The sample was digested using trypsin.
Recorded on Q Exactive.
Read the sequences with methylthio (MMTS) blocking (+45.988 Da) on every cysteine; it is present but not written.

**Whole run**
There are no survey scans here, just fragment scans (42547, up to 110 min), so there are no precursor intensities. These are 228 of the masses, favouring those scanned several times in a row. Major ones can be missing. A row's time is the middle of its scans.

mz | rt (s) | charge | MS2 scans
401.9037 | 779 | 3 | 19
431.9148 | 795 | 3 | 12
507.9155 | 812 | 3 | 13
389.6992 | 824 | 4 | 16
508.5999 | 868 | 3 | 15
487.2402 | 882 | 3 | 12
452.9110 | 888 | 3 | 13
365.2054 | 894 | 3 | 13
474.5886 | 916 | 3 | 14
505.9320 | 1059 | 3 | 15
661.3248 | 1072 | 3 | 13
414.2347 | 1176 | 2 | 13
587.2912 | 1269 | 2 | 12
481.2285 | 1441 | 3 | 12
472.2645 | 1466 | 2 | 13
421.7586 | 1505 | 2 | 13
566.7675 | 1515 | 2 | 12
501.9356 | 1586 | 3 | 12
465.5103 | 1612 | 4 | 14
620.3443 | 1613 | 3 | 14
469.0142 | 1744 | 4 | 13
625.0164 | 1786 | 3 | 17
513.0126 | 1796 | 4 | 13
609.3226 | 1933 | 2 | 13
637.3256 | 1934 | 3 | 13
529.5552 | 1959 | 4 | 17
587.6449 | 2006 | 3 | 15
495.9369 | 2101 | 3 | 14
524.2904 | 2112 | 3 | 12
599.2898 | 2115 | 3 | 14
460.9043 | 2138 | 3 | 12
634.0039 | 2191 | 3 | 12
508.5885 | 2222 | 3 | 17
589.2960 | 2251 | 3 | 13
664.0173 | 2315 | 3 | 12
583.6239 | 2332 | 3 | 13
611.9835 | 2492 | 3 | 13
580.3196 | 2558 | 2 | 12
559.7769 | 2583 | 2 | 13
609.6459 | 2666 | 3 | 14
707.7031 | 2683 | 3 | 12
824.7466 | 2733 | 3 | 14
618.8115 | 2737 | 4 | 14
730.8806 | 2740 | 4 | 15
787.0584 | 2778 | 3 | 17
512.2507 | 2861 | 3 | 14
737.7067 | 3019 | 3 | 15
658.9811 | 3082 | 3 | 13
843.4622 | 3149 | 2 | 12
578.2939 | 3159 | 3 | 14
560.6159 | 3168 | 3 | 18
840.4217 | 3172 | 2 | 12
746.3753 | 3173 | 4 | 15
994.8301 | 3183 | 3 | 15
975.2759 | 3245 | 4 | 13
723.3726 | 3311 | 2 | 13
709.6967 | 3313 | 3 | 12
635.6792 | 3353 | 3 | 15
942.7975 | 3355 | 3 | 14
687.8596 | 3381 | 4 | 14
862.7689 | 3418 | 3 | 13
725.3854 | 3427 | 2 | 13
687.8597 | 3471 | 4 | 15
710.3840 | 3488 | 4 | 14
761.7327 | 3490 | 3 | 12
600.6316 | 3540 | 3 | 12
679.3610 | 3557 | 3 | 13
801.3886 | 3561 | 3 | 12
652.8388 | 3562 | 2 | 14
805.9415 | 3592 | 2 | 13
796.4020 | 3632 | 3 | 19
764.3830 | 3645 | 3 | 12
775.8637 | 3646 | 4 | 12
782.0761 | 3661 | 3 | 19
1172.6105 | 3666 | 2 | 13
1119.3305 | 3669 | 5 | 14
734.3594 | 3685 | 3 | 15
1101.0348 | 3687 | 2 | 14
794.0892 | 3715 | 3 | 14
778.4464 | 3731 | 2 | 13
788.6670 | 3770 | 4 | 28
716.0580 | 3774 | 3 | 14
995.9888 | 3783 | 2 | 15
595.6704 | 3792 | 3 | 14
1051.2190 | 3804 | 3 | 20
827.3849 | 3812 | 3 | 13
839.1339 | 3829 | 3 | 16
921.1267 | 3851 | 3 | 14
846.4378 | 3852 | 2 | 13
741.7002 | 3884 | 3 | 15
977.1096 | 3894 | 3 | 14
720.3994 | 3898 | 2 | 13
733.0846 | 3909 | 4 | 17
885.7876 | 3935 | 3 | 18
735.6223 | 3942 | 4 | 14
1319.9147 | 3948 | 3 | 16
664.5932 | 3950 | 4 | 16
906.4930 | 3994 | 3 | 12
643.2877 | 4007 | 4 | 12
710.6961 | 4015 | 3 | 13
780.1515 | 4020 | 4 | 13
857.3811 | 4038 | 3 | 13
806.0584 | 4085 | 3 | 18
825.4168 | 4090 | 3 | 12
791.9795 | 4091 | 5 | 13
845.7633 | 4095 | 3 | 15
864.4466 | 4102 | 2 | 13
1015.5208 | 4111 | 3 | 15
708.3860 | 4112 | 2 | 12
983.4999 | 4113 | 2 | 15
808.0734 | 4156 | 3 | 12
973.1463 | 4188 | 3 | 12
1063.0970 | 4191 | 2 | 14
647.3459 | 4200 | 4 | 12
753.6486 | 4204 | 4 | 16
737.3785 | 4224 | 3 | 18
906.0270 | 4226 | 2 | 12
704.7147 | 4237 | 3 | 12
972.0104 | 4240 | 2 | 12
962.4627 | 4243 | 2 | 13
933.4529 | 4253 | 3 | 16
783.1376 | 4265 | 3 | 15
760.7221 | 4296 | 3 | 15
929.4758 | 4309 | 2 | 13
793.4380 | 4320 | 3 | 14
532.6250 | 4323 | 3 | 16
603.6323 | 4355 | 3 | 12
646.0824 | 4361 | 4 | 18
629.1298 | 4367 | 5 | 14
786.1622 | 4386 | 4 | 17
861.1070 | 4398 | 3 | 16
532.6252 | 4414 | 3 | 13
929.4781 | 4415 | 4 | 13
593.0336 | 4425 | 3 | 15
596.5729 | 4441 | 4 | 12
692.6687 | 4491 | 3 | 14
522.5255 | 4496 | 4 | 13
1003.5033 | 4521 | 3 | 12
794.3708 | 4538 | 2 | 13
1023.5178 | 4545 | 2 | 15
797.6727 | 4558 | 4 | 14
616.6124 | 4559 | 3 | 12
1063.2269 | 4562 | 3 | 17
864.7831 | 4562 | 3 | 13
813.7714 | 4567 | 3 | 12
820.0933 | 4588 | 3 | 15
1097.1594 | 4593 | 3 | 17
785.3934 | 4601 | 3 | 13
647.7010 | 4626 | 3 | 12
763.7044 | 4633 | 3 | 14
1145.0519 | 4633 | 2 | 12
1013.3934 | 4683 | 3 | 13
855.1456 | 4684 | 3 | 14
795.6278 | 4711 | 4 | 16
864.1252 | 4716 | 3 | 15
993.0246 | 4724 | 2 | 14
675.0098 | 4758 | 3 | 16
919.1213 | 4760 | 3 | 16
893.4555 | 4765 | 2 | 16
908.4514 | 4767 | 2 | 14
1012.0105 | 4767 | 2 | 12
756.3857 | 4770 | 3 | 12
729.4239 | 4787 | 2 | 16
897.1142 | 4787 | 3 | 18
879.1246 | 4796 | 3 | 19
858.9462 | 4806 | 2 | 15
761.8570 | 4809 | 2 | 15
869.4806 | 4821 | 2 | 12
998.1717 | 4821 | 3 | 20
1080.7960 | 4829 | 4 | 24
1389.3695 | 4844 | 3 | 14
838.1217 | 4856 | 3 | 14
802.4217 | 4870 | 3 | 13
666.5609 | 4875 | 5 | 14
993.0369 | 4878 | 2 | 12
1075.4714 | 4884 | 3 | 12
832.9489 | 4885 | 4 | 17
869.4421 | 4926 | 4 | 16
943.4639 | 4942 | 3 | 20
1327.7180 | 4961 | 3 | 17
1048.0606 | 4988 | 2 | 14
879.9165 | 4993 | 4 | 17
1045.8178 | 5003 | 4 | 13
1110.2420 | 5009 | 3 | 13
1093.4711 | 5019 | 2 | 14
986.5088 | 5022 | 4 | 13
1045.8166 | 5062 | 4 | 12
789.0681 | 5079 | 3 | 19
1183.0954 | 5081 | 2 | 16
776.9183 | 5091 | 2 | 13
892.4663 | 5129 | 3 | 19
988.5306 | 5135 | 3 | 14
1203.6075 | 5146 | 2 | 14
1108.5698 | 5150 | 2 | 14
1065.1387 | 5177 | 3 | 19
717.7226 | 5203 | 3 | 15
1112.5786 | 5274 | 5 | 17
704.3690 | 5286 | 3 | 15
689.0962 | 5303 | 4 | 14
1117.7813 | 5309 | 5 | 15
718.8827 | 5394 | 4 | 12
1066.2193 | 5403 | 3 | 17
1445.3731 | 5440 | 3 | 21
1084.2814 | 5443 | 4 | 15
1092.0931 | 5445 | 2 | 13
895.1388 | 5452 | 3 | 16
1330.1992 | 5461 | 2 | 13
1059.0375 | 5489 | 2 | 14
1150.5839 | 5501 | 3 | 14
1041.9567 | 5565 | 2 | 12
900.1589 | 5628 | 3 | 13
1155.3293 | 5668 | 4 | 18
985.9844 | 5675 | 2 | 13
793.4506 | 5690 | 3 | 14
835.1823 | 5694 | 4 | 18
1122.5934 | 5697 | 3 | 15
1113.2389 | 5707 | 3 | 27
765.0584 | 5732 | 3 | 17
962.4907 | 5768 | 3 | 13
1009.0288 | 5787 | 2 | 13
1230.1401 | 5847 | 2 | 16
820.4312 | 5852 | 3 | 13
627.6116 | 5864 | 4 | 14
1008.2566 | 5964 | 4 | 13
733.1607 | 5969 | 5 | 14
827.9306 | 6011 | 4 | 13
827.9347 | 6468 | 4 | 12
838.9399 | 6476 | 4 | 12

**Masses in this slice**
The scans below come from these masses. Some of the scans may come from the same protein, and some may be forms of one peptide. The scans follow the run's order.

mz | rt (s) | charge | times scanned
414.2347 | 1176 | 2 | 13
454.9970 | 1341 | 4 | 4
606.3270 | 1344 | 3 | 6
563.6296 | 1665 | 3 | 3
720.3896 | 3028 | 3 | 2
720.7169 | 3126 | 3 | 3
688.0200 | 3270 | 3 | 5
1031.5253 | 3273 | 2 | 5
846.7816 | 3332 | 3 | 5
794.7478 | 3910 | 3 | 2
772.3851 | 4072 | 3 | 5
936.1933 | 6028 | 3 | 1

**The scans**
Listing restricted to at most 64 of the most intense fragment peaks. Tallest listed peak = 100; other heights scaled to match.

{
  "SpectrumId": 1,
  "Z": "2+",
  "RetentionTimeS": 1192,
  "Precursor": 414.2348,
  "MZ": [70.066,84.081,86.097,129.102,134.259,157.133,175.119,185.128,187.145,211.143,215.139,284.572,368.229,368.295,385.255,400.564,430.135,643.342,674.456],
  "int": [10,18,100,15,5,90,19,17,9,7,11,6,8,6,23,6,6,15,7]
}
Match: AIEEPLR - 35%
Identified fragments:
mz,ion
70.066,immonium P
86.097,immonium L/I
157.133,a2+
175.119,y1+
185.128,b2+
211.143,int(PL)
368.229,y3-NH3+
385.255,y3+
643.342,y5+

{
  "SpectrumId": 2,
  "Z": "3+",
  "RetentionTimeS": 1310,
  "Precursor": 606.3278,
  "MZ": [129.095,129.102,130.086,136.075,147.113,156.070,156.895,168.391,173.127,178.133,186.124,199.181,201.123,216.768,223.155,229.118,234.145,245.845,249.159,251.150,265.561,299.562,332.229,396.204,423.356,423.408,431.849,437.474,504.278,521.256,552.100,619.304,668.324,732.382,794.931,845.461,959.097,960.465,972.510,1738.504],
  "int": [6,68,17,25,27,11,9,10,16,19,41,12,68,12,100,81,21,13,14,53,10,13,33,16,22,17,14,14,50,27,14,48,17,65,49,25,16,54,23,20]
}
Match: VEIGKENTTIIDGN[Deamidated]GKK - 90%
Identified fragments:
mz,ion
129.102,y1-H2O+
130.086,y1-NH3+
147.113,y1+
186.124,int(GK)
201.123,a2+
229.118,b2+
332.229,y3+
504.278,y5+
619.304,y6+
732.382,y7+
794.931,y15++

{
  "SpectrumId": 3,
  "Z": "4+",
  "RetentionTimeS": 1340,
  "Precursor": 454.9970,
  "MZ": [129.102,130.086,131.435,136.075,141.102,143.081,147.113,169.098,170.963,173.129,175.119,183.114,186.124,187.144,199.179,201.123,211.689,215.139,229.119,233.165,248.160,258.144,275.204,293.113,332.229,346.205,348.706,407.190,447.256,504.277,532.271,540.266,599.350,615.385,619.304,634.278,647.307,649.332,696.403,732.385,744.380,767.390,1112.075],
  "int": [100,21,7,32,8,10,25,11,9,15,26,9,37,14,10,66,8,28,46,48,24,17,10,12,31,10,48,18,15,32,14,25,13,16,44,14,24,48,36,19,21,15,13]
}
The same neutral mass as scan 2, in a different charge state. The peaks in common include that scan's b2+, y1+, y3+, y5+, y6+ and y7+.
Match: VEIGKENTTIIDGN[Deamidated]GKK - 99%
Identified fragments:
mz,ion
129.102,y1-H2O+
130.086,y1-NH3+
147.113,y1+
201.123,a2+
229.119,b2+
275.204,y2+
332.229,y3+
447.256,y4+
504.277,y5+
619.304,y6+
732.385,y7+

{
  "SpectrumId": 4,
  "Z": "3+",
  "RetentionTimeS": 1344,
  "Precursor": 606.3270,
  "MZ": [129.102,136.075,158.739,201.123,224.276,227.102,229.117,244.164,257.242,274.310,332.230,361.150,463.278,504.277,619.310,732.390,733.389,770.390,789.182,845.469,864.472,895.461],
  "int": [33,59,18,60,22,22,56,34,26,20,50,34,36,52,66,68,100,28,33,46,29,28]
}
The same neutral mass as scan 3, in a different charge state and at about the same time. Recurring here: that scan's b2+, y3+, y5+, y6+ and y7+.
Match: VEIGKENTTIIDGN[Deamidated]GKK - 90%
Identified fragments:
mz,ion
129.102,y1-H2O+
201.123,a2+
229.117,b2+
332.230,y3+
504.277,y5+
619.310,y6+
732.390,y7+
770.390,b7+
845.469,y8+

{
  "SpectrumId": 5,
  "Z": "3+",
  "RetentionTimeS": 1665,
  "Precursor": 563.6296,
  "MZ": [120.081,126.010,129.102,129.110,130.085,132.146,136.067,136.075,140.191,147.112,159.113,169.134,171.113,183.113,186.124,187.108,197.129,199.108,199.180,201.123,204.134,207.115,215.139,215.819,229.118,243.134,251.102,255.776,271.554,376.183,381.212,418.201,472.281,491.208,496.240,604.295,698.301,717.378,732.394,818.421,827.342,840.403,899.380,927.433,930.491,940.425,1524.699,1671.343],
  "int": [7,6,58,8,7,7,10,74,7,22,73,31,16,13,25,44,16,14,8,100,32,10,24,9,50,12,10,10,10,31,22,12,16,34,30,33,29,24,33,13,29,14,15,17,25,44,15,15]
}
Relative to scan 3, this peptide measures about 128.09 Da lighter. Recurring here: that scan's b2+ and y1+. Moved by the same mass: that scan's y3+ to 204.134 (y2+ here), y5+ to 376.183 (y4+ here), y6+ to 491.208 (y5+ here), y7+ to 604.295 (y6+ here).
Match: VEIGKENTTIIDGN[Deamidated]GK - 98%
Identified fragments:
mz,ion
129.102,y1-H2O+
130.085,y1-NH3+
147.112,y1+
186.124,y2-H2O+
187.108,y2-NH3+
201.123,a2+
204.134,y2+
229.118,b2+
376.183,y4+
381.212,b4-H2O+
491.208,y5+
604.295,y6+
717.378,y7+
818.421,y8+

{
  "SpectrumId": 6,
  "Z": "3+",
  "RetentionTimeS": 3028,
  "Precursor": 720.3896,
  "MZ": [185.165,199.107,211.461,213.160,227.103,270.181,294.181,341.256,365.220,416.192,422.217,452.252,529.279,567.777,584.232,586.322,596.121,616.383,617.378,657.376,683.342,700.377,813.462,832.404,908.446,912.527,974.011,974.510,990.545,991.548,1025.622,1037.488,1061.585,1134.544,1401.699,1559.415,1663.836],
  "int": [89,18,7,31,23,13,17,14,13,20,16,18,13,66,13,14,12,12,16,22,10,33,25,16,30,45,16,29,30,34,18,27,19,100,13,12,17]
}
Match: VIGVKPGFNLPEENNVSAFK - 90%
Identified fragments:
mz,ion
185.165,a2+
199.107,int(PE-CO)
213.160,b2+
227.103,int(PE)
270.181,b3+
294.181,y2+
365.220,y3+
416.192,int(PGFN)
452.252,y4+
529.279,int(PGFNL)
567.777,y10++
584.232,int(PEENN)
908.446,y8+
912.527,b9+
974.011,y18++
974.510,y18++ M+1
1025.622,b10+
1037.488,y9+
1134.544,y10+

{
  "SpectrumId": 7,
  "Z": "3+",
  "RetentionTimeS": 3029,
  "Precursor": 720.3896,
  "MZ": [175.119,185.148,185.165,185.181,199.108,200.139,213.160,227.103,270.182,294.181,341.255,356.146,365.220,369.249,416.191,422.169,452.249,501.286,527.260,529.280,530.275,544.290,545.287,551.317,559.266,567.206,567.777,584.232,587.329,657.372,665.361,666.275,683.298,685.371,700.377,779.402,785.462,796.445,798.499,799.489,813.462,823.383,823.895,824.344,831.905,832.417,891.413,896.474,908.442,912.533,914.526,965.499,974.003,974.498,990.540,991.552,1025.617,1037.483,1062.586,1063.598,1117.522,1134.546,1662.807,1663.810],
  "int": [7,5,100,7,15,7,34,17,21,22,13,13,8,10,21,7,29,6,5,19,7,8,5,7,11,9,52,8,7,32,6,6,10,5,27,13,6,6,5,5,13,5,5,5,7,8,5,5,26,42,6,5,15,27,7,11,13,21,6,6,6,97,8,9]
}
Same precursor as scan 6 and at about the same time. Recurring here: that scan's y2+, y3+, y4+, y8+, y9+, y10+, y10++ and y18++.
Match: VIGVKPGFNLPEENNVSAFK - 99%
Identified fragments:
mz,ion
185.165,a2+
199.108,int(PE-CO)
213.160,b2+
227.103,int(PE)
270.182,b3+
294.181,y2+
341.255,a4+
356.146,int(PEE)
365.220,y3+
369.249,b4+
416.191,int(PGFN)
452.249,y4+
529.280,int(PGFNL)
551.317,y5+
559.266,y10-NH3++
567.777,y10++
584.232,int(PEENN)
665.361,y6+
683.298,int(PEENNV)
779.402,y7+
798.499,b8+
823.383,y15-NH3++
831.905,y15++
891.413,y8-NH3+
908.442,y8+
912.533,b9+
965.499,y18-NH3++
974.003,y18++
974.498,y18++ M+1
1025.617,b10+
1037.483,y9+
1117.522,y10-NH3+
1134.546,y10+
1662.807,y15+
1663.810,y15+ M+1

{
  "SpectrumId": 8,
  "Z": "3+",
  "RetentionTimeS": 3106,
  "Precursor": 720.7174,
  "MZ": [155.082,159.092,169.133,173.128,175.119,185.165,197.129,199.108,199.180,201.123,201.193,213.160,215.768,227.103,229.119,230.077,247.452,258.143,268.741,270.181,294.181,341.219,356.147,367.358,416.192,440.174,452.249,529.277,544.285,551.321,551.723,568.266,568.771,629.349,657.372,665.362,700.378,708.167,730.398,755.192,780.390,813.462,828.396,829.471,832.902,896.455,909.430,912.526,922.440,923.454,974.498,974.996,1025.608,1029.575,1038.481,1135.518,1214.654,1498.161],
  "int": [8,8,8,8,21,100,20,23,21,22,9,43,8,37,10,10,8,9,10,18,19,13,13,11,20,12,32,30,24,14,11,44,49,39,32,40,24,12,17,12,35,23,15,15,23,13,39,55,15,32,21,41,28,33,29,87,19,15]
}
Relative to scan 6, this peptide measures about 0.98 Da heavier. Recurring here: scan 6's b2+, b3+, b9+, b10+, y2+ and y4+. Moved by the same mass, divided by the ion's charge: scan 6's y8+ to 909.430, y9+ to 1038.481, y10+ to 1135.518, y10++ to 568.266, y18++ to 974.498.
Match: VIGVKPGFNLPEEN[Deamidated]NVSAFK - 90% or VIGVKPGFNLPEENN[Deamidated]VSAFK - 5%
Localization is not certain.
Identified fragments (first sequence):
mz,ion
155.082,int(PG)
185.165,a2+
199.108,int(PE-CO)
213.160,b2+
227.103,int(PE)
230.077,int(N[Deamidated]N)
258.143,int(VSA)
270.181,b3+
294.181,y2+
356.147,int(PEE)
416.192,int(PGFN)
452.249,y4+
529.277,int(PGFNL)
551.321,y5+
568.266,y10++
568.771,y10++ M+1
665.362,y6+
780.390,y7+
896.455,y16++
909.430,y8+
912.526,b9+
974.498,y18++
974.996,y18++ M+1
1025.608,b10+
1038.481,y9+
1135.518,y10+

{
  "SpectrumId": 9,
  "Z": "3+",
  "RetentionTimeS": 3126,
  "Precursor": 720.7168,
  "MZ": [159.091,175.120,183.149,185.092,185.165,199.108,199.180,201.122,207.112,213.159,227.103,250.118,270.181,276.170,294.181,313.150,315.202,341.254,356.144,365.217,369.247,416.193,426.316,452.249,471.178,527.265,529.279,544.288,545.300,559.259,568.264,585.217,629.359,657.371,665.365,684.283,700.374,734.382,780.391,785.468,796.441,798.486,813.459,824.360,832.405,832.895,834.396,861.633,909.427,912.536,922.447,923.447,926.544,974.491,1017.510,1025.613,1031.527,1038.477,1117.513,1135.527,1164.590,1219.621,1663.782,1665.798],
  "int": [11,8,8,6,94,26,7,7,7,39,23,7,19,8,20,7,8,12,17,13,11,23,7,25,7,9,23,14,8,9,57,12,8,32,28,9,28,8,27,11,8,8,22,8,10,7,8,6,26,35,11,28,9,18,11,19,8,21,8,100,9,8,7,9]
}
Same precursor as scan 8 and at about the same time. Shared peaks include that scan's y4+, y6+, y7+, y8+, y9+, y10+, y10++ and y18++.
Match: VIGVKPGFNLPEEN[Deamidated]NVSAFK - 95%
Identified fragments:
mz,ion
185.165,a2+
199.108,int(PE-CO)
213.159,b2+
227.103,int(PE)
270.181,b3+
276.170,y2-H2O+
294.181,y2+
341.254,a4+
356.144,int(PEE)
365.217,y3+
369.247,b4+
416.193,int(PGFN)
452.249,y4+
529.279,int(PGFNL)
559.259,y10-H2O++
568.264,y10++
585.217,int(PEEN[Deamidated]N)
665.365,y6+
684.283,int(PEEN[Deamidated]NV)
780.391,y7+
798.486,b8+
832.405,y15++
909.427,y8+
912.536,b9+
974.491,y18++
1025.613,b10+
1038.477,y9+
1117.513,y10-H2O+
1135.527,y10+
1663.782,y15+

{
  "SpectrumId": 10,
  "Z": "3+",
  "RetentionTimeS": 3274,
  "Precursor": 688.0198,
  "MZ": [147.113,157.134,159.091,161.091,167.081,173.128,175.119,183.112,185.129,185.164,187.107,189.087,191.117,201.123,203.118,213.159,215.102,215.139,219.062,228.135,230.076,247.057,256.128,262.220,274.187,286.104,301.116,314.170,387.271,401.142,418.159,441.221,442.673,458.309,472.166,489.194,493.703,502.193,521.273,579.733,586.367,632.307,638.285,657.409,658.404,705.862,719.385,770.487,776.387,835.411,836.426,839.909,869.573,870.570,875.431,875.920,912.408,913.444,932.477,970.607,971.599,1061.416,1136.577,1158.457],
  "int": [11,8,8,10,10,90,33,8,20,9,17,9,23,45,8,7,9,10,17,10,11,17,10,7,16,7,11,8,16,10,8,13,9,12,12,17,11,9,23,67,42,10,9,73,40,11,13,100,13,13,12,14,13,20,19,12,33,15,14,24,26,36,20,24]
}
Match: TSDNAGDGTTTATVLAQAIVR - 99%
Identified fragments:
mz,ion
161.091,a2+
175.119,y1+
189.087,b2+
230.076,int(GDG)
274.187,y2+
286.104,b3-H2O+
301.116,int(DNA)
387.271,y3+
418.159,b4+
458.309,y4+
472.166,b5-NH3+
489.194,b5+
586.367,y5+
657.409,y6+
770.487,y7+
970.607,y9+

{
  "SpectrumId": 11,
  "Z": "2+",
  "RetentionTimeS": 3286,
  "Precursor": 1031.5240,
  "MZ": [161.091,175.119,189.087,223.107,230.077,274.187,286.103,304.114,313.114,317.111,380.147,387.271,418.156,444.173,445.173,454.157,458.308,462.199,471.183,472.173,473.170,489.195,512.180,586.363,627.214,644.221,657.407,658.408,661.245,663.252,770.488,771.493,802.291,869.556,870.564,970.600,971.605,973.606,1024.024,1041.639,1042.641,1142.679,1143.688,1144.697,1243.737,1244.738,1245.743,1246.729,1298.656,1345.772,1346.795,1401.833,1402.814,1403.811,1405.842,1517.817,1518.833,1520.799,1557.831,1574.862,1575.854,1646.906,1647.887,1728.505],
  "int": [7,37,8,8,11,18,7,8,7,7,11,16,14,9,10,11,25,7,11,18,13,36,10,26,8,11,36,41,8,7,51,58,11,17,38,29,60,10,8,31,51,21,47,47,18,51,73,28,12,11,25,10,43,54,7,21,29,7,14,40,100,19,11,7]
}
The same neutral mass as scan 10, at another charge and at about the same time. Recurring here: scan 10's y1+, y2+, y3+, y4+, y5+, y6+, y7+ and y9+.
Match: TSDNAGDGTTTATVLAQAIVR - 99%
Identified fragments:
mz,ion
161.091,a2+
175.119,y1+
189.087,b2+
230.077,int(GDG)
274.187,y2+
286.103,b3-H2O+
304.114,b3+
317.111,int(SDN)
387.271,y3+
418.156,b4+
458.308,y4+
471.183,b5-H2O+
472.173,b5-NH3+
489.195,b5+
586.363,y5+
644.221,b7-NH3+
657.407,y6+
661.245,b7+
770.488,y7+
802.291,b9-NH3+
869.556,y8+
970.600,y9+
1041.639,y10+
1142.679,y11+
1243.737,y12+

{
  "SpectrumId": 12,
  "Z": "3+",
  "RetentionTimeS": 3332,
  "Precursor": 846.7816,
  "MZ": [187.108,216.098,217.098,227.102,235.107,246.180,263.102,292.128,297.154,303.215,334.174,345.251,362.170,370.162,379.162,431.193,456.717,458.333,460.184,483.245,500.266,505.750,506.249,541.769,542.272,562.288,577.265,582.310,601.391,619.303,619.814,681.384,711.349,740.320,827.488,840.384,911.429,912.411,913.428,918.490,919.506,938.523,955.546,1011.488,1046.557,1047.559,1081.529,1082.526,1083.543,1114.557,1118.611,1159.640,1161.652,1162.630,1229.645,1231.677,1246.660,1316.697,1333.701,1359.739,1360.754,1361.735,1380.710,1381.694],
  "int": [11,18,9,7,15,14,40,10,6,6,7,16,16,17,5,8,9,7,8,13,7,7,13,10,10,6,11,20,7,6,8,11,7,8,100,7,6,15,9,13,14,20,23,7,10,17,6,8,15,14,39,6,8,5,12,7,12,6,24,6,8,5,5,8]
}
Match: RDINPDEAVAVGAAIQGSVLSGDRK - 90%
Identified fragments:
mz,ion
303.215,y2+
505.750,b9++
562.288,y5+
619.303,b12++
711.349,b6+
840.384,b7+
911.429,b8+
918.490,y9+
1046.557,y10+
1081.529,b10+
1159.640,y11+

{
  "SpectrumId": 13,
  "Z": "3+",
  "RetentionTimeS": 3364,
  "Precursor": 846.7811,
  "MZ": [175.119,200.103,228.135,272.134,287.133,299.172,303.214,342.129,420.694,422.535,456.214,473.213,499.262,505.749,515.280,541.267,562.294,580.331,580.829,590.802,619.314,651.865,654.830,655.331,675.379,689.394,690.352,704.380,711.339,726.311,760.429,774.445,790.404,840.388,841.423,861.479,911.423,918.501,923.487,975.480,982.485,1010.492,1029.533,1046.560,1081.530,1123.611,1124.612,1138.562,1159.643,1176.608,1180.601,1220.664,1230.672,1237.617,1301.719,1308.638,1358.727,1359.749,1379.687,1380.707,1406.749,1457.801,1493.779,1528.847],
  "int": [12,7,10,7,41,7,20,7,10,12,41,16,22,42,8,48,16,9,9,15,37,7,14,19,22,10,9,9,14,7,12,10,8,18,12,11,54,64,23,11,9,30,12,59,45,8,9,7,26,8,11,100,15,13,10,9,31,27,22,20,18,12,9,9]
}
The same precursor as scan 12. Shared peaks include that scan's b9++, b10+, b12++, y2+, y5+, y9+, y10+ and y11+.
Match: RDINPDEAVAVGAAIQGSVLSGDRK - 99%
Identified fragments:
mz,ion
200.103,int(GAA)
228.135,int(IN)
272.134,b2+
299.172,int(IQG)
303.214,y2+
342.129,int(PDE)
420.694,b7++
456.214,b8++
499.262,b4+
505.749,b9++
541.267,b10++
562.294,y5+
580.331,y11++
580.829,y11++ M+1
590.802,b11++
619.314,b12++
654.830,b13++
655.331,b13++ M+1
675.379,y6+
690.352,b14++
711.339,b6+
774.445,y7+
840.388,b7+
861.479,y8+
911.423,b8+
918.501,y9+
923.487,b19-H2O++
1010.492,b9+
1029.533,y10-NH3+
1046.560,y10+
1081.530,b10+
1159.643,y11+
1180.601,b11+
1230.672,y12+
1237.617,b12+
1301.719,y13+
1308.638,b13+
1358.727,y14+
1379.687,b14+
1457.801,y15+
1528.847,y16+

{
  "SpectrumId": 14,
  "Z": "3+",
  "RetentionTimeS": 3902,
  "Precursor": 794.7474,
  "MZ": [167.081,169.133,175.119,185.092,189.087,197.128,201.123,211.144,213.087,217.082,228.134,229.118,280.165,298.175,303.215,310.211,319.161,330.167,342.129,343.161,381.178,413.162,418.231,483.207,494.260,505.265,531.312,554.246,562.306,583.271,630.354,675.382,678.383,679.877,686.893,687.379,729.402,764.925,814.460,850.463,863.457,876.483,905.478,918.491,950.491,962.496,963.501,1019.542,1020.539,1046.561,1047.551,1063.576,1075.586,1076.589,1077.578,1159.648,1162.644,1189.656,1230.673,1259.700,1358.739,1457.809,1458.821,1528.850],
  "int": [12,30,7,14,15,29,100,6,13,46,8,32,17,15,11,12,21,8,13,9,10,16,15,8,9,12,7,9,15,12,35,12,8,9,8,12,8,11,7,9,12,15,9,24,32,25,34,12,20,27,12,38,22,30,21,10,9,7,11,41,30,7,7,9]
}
Relative to scan 13, this peptide measures about 156.10 Da lighter. Shared peaks include that scan's y6+, y9+, y10+, y11+, y12+, y14+, y15+ and y16+. Shifted by that mass: scan 13's b4+ to 343.161 (b3+ here).
Match: DINPDEAVAVGAAIQGSVLSGDRK - 99%
Identified fragments:
mz,ion
201.123,a2+
228.134,int(AVG)
229.118,b2+
303.215,y2+
342.129,int(PDE)
343.161,b3+
583.271,int(PDEAVA)
675.382,y6+
679.877,y14++
729.402,y15++
764.925,y16++
814.460,y17++
918.491,y9+
963.501,y20-NH3++
1020.539,y21++
1046.561,y10+
1077.578,y22++
1159.648,y11+
1230.673,y12+
1358.739,y14+
1457.809,y15+
1458.821,y15+ M+1
1528.850,y16+

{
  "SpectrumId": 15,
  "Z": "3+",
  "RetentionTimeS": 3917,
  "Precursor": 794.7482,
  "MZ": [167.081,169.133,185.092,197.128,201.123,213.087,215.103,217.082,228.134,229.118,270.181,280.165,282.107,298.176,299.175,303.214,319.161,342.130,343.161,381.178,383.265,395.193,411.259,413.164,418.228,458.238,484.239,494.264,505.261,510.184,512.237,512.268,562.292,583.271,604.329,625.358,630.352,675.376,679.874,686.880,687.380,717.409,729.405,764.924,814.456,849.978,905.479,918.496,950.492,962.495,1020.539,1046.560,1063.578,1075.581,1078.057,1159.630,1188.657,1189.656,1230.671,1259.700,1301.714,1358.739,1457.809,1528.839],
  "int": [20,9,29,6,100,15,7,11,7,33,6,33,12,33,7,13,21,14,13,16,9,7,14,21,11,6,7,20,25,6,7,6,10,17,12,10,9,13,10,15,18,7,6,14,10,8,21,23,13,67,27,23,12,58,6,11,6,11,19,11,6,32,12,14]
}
Same precursor as scan 14 and at about the same time. Shared peaks include scan 14's y14+, y14++, y15+, y15++, y16+, y16++, y17++ and y21++.
Match: DINPDEAVAVGAAIQGSVLSGDRK - 99%
Identified fragments:
mz,ion
201.123,a2+
228.134,int(AVG)
229.118,b2+
270.181,int(VAV)
303.214,y2+
342.130,int(PDE)
343.161,b3+
413.164,int(PDEA)
458.238,y4-NH3+
512.237,int(PDEAV)
562.292,y5+
583.271,int(PDEAVA)
675.376,y6+
679.874,y14++
729.405,y15++
764.924,y16++
814.456,y17++
849.978,y18++
918.496,y9+
1020.539,y21++
1046.560,y10+
1159.630,y11+
1230.671,y12+
1301.714,y13+
1358.739,y14+
1457.809,y15+
1528.839,y16+

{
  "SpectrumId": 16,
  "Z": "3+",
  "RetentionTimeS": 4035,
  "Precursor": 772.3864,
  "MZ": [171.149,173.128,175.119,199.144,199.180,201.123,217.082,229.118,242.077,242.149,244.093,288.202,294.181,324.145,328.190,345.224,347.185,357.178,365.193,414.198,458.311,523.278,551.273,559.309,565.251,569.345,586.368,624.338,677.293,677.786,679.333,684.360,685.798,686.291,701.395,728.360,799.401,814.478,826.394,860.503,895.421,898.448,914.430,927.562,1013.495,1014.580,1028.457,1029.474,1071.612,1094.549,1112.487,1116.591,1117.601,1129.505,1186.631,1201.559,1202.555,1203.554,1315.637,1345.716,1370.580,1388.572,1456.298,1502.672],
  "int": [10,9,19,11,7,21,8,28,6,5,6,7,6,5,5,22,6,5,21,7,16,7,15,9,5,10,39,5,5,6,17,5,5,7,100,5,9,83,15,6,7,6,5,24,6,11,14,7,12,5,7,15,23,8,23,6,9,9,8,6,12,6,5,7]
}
Match: LNHWQFSDTN[Deamidated]GSLIDQLGIR - 90%
Identified fragments:
mz,ion
173.128,int(SL-CO)
175.119,y1+
201.123,int(SL)
217.082,int(DT)
229.118,int(ID)
242.149,int(QL)
244.093,int(DQ)
288.202,y2+
324.145,int(HW)
345.224,y3+
347.185,b3-H2O+
357.178,int(IDQ)
365.193,b3+
414.198,int(DQLG)
458.311,y4+
523.278,a4+
551.273,b4+
565.251,b9++
569.345,y5-NH3+
586.368,y5+
679.333,b5+
684.360,y6-NH3+
685.798,b12-H2O++
686.291,b12-NH3++
701.395,y6+
814.478,y7+
826.394,b6+
895.421,b7-H2O+
927.562,y8+
1014.580,y9+
1028.457,b8+
1071.612,y10+
1112.487,b9-NH3+
1129.505,b9+
1186.631,y11+
1370.580,b12-H2O+
1388.572,b12+

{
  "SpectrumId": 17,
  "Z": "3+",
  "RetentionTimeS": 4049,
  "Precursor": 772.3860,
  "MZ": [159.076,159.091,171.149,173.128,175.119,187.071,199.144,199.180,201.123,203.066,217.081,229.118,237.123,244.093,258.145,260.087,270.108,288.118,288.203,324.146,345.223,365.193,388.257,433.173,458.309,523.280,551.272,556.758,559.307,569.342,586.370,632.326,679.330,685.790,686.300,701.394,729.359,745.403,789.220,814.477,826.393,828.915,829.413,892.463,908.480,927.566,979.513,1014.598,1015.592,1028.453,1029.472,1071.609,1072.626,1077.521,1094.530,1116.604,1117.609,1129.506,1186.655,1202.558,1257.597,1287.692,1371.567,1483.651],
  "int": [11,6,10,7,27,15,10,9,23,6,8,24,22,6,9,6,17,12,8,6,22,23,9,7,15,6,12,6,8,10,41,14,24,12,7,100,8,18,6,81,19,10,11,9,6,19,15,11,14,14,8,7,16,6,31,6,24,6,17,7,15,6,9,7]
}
The same precursor as scan 16 and at about the same time. Shared peaks include scan 16's y4+, y5+, y6+, y7+, y8+, y9+, y10+ and y11+.
Match: LNHWQFSDTN[Deamidated]GSLIDQLGIR - 99%
Identified fragments:
mz,ion
159.091,immonium W
173.128,int(SL-CO)
175.119,y1+
201.123,int(SL)
203.066,int(SD)
217.081,int(DT)
229.118,int(ID)
244.093,int(DQ)
258.145,int(GSL)
260.087,int(N[Deamidated]GS)
288.203,y2+
324.146,int(HW)
345.223,y3+
365.193,b3+
458.309,y4+
523.280,a4+
551.272,b4+
569.342,y5-NH3+
586.370,y5+
679.330,b5+
685.790,b12-H2O++
701.394,y6+
814.477,y7+
826.393,b6+
927.566,y8+
1014.598,y9+
1028.453,b8+
1071.609,y10+
1129.506,b9+
1186.655,y11+
1287.692,y12+
1371.567,b12-NH3+
1483.651,b13-H2O+

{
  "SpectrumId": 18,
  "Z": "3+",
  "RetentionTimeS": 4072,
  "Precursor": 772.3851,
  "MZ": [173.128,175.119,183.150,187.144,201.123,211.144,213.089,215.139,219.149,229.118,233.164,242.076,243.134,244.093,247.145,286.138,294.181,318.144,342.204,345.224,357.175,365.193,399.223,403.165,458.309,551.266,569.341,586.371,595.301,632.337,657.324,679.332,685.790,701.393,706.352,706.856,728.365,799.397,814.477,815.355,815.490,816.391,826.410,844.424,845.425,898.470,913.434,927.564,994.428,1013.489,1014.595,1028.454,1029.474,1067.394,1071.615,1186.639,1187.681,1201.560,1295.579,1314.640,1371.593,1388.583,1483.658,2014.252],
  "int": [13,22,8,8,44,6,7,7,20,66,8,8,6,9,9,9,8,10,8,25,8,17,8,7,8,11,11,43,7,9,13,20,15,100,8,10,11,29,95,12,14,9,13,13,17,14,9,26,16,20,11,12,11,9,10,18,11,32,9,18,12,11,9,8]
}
The same precursor as scan 17 and at about the same time. The peaks in common include scan 17's y4+, y5+, y6+, y7+, y8+, y9+, y10+ and y11+.
Match: LNHWQFSDTN[Deamidated]GSLIDQLGIR - 90%
Identified fragments:
mz,ion
173.128,int(SL-CO)
175.119,y1+
201.123,int(SL)
229.118,int(ID)
244.093,int(DQ)
342.204,int(LID)
345.224,y3+
357.175,int(IDQ)
365.193,b3+
458.309,y4+
551.266,b4+
569.341,y5-NH3+
586.371,y5+
679.332,b5+
685.790,b12-H2O++
701.393,y6+
814.477,y7+
913.434,b7+
927.564,y8+
1014.595,y9+
1028.454,b8+
1071.615,y10+
1186.639,y11+
1388.583,b12+
1483.658,b13-H2O+

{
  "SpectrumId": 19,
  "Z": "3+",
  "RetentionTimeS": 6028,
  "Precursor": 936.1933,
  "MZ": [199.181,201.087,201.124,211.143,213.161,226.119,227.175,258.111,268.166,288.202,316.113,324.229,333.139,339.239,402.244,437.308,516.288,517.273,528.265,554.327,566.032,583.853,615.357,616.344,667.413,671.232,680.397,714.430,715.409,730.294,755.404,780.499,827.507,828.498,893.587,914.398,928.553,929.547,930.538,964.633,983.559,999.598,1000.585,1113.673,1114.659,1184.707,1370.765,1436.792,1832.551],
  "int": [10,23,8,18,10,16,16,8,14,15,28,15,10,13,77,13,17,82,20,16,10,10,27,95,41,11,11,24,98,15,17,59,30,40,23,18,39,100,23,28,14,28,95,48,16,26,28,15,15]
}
Match: TNKPLLIIAEDVEGEALATLVVN[Deamidated]NIR - 75% or TNKPLLIIAEDVEGEALATLVVNN[Deamidated]IR - 20%
Localization is not certain.
Identified fragments (first sequence):
mz,ion
199.181,int(LL-CO)
201.087,int(AE)
211.143,int(PL)
213.161,int(LV)
227.175,int(LL)
258.111,int(GEA)
288.202,y2+
316.113,int(AED)
324.229,int(PLL)
339.239,int(KPL)
402.244,y3+
517.273,y4+
554.327,b5+
583.853,y11-H2O++
616.344,y5+
667.413,b6+
715.409,y6+
780.499,b7+
828.498,y7+
893.587,b8+
929.547,y8+
964.633,b9+
983.559,y9-NH3+
1000.585,y9+
1113.673,y10+
1184.707,y11+
1370.765,y13+
1436.792,b13+

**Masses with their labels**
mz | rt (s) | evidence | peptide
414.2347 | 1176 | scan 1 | AIEEPLR (only a guess)
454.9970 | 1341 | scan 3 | VEIGKENTTIIDGN[Deamidated]GKK
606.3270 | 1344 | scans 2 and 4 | VEIGKENTTIIDGN[Deamidated]GKK
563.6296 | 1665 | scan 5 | VEIGKENTTIIDGN[Deamidated]GK
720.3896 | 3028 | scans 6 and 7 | VIGVKPGFNLPEENNVSAFK
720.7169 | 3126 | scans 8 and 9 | VIGVKPGFNLPEEN[Deamidated]NVSAFK
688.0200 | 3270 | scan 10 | TSDNAGDGTTTATVLAQAIVR
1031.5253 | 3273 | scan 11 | TSDNAGDGTTTATVLAQAIVR
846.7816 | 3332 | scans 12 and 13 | RDINPDEAVAVGAAIQGSVLSGDRK
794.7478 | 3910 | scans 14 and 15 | DINPDEAVAVGAAIQGSVLSGDRK
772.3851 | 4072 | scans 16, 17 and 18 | LNHWQFSDTN[Deamidated]GSLIDQLGIR
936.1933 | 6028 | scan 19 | TNKPLLIIAEDVEGEALATLVVN[Deamidated]NIR (site uncertain)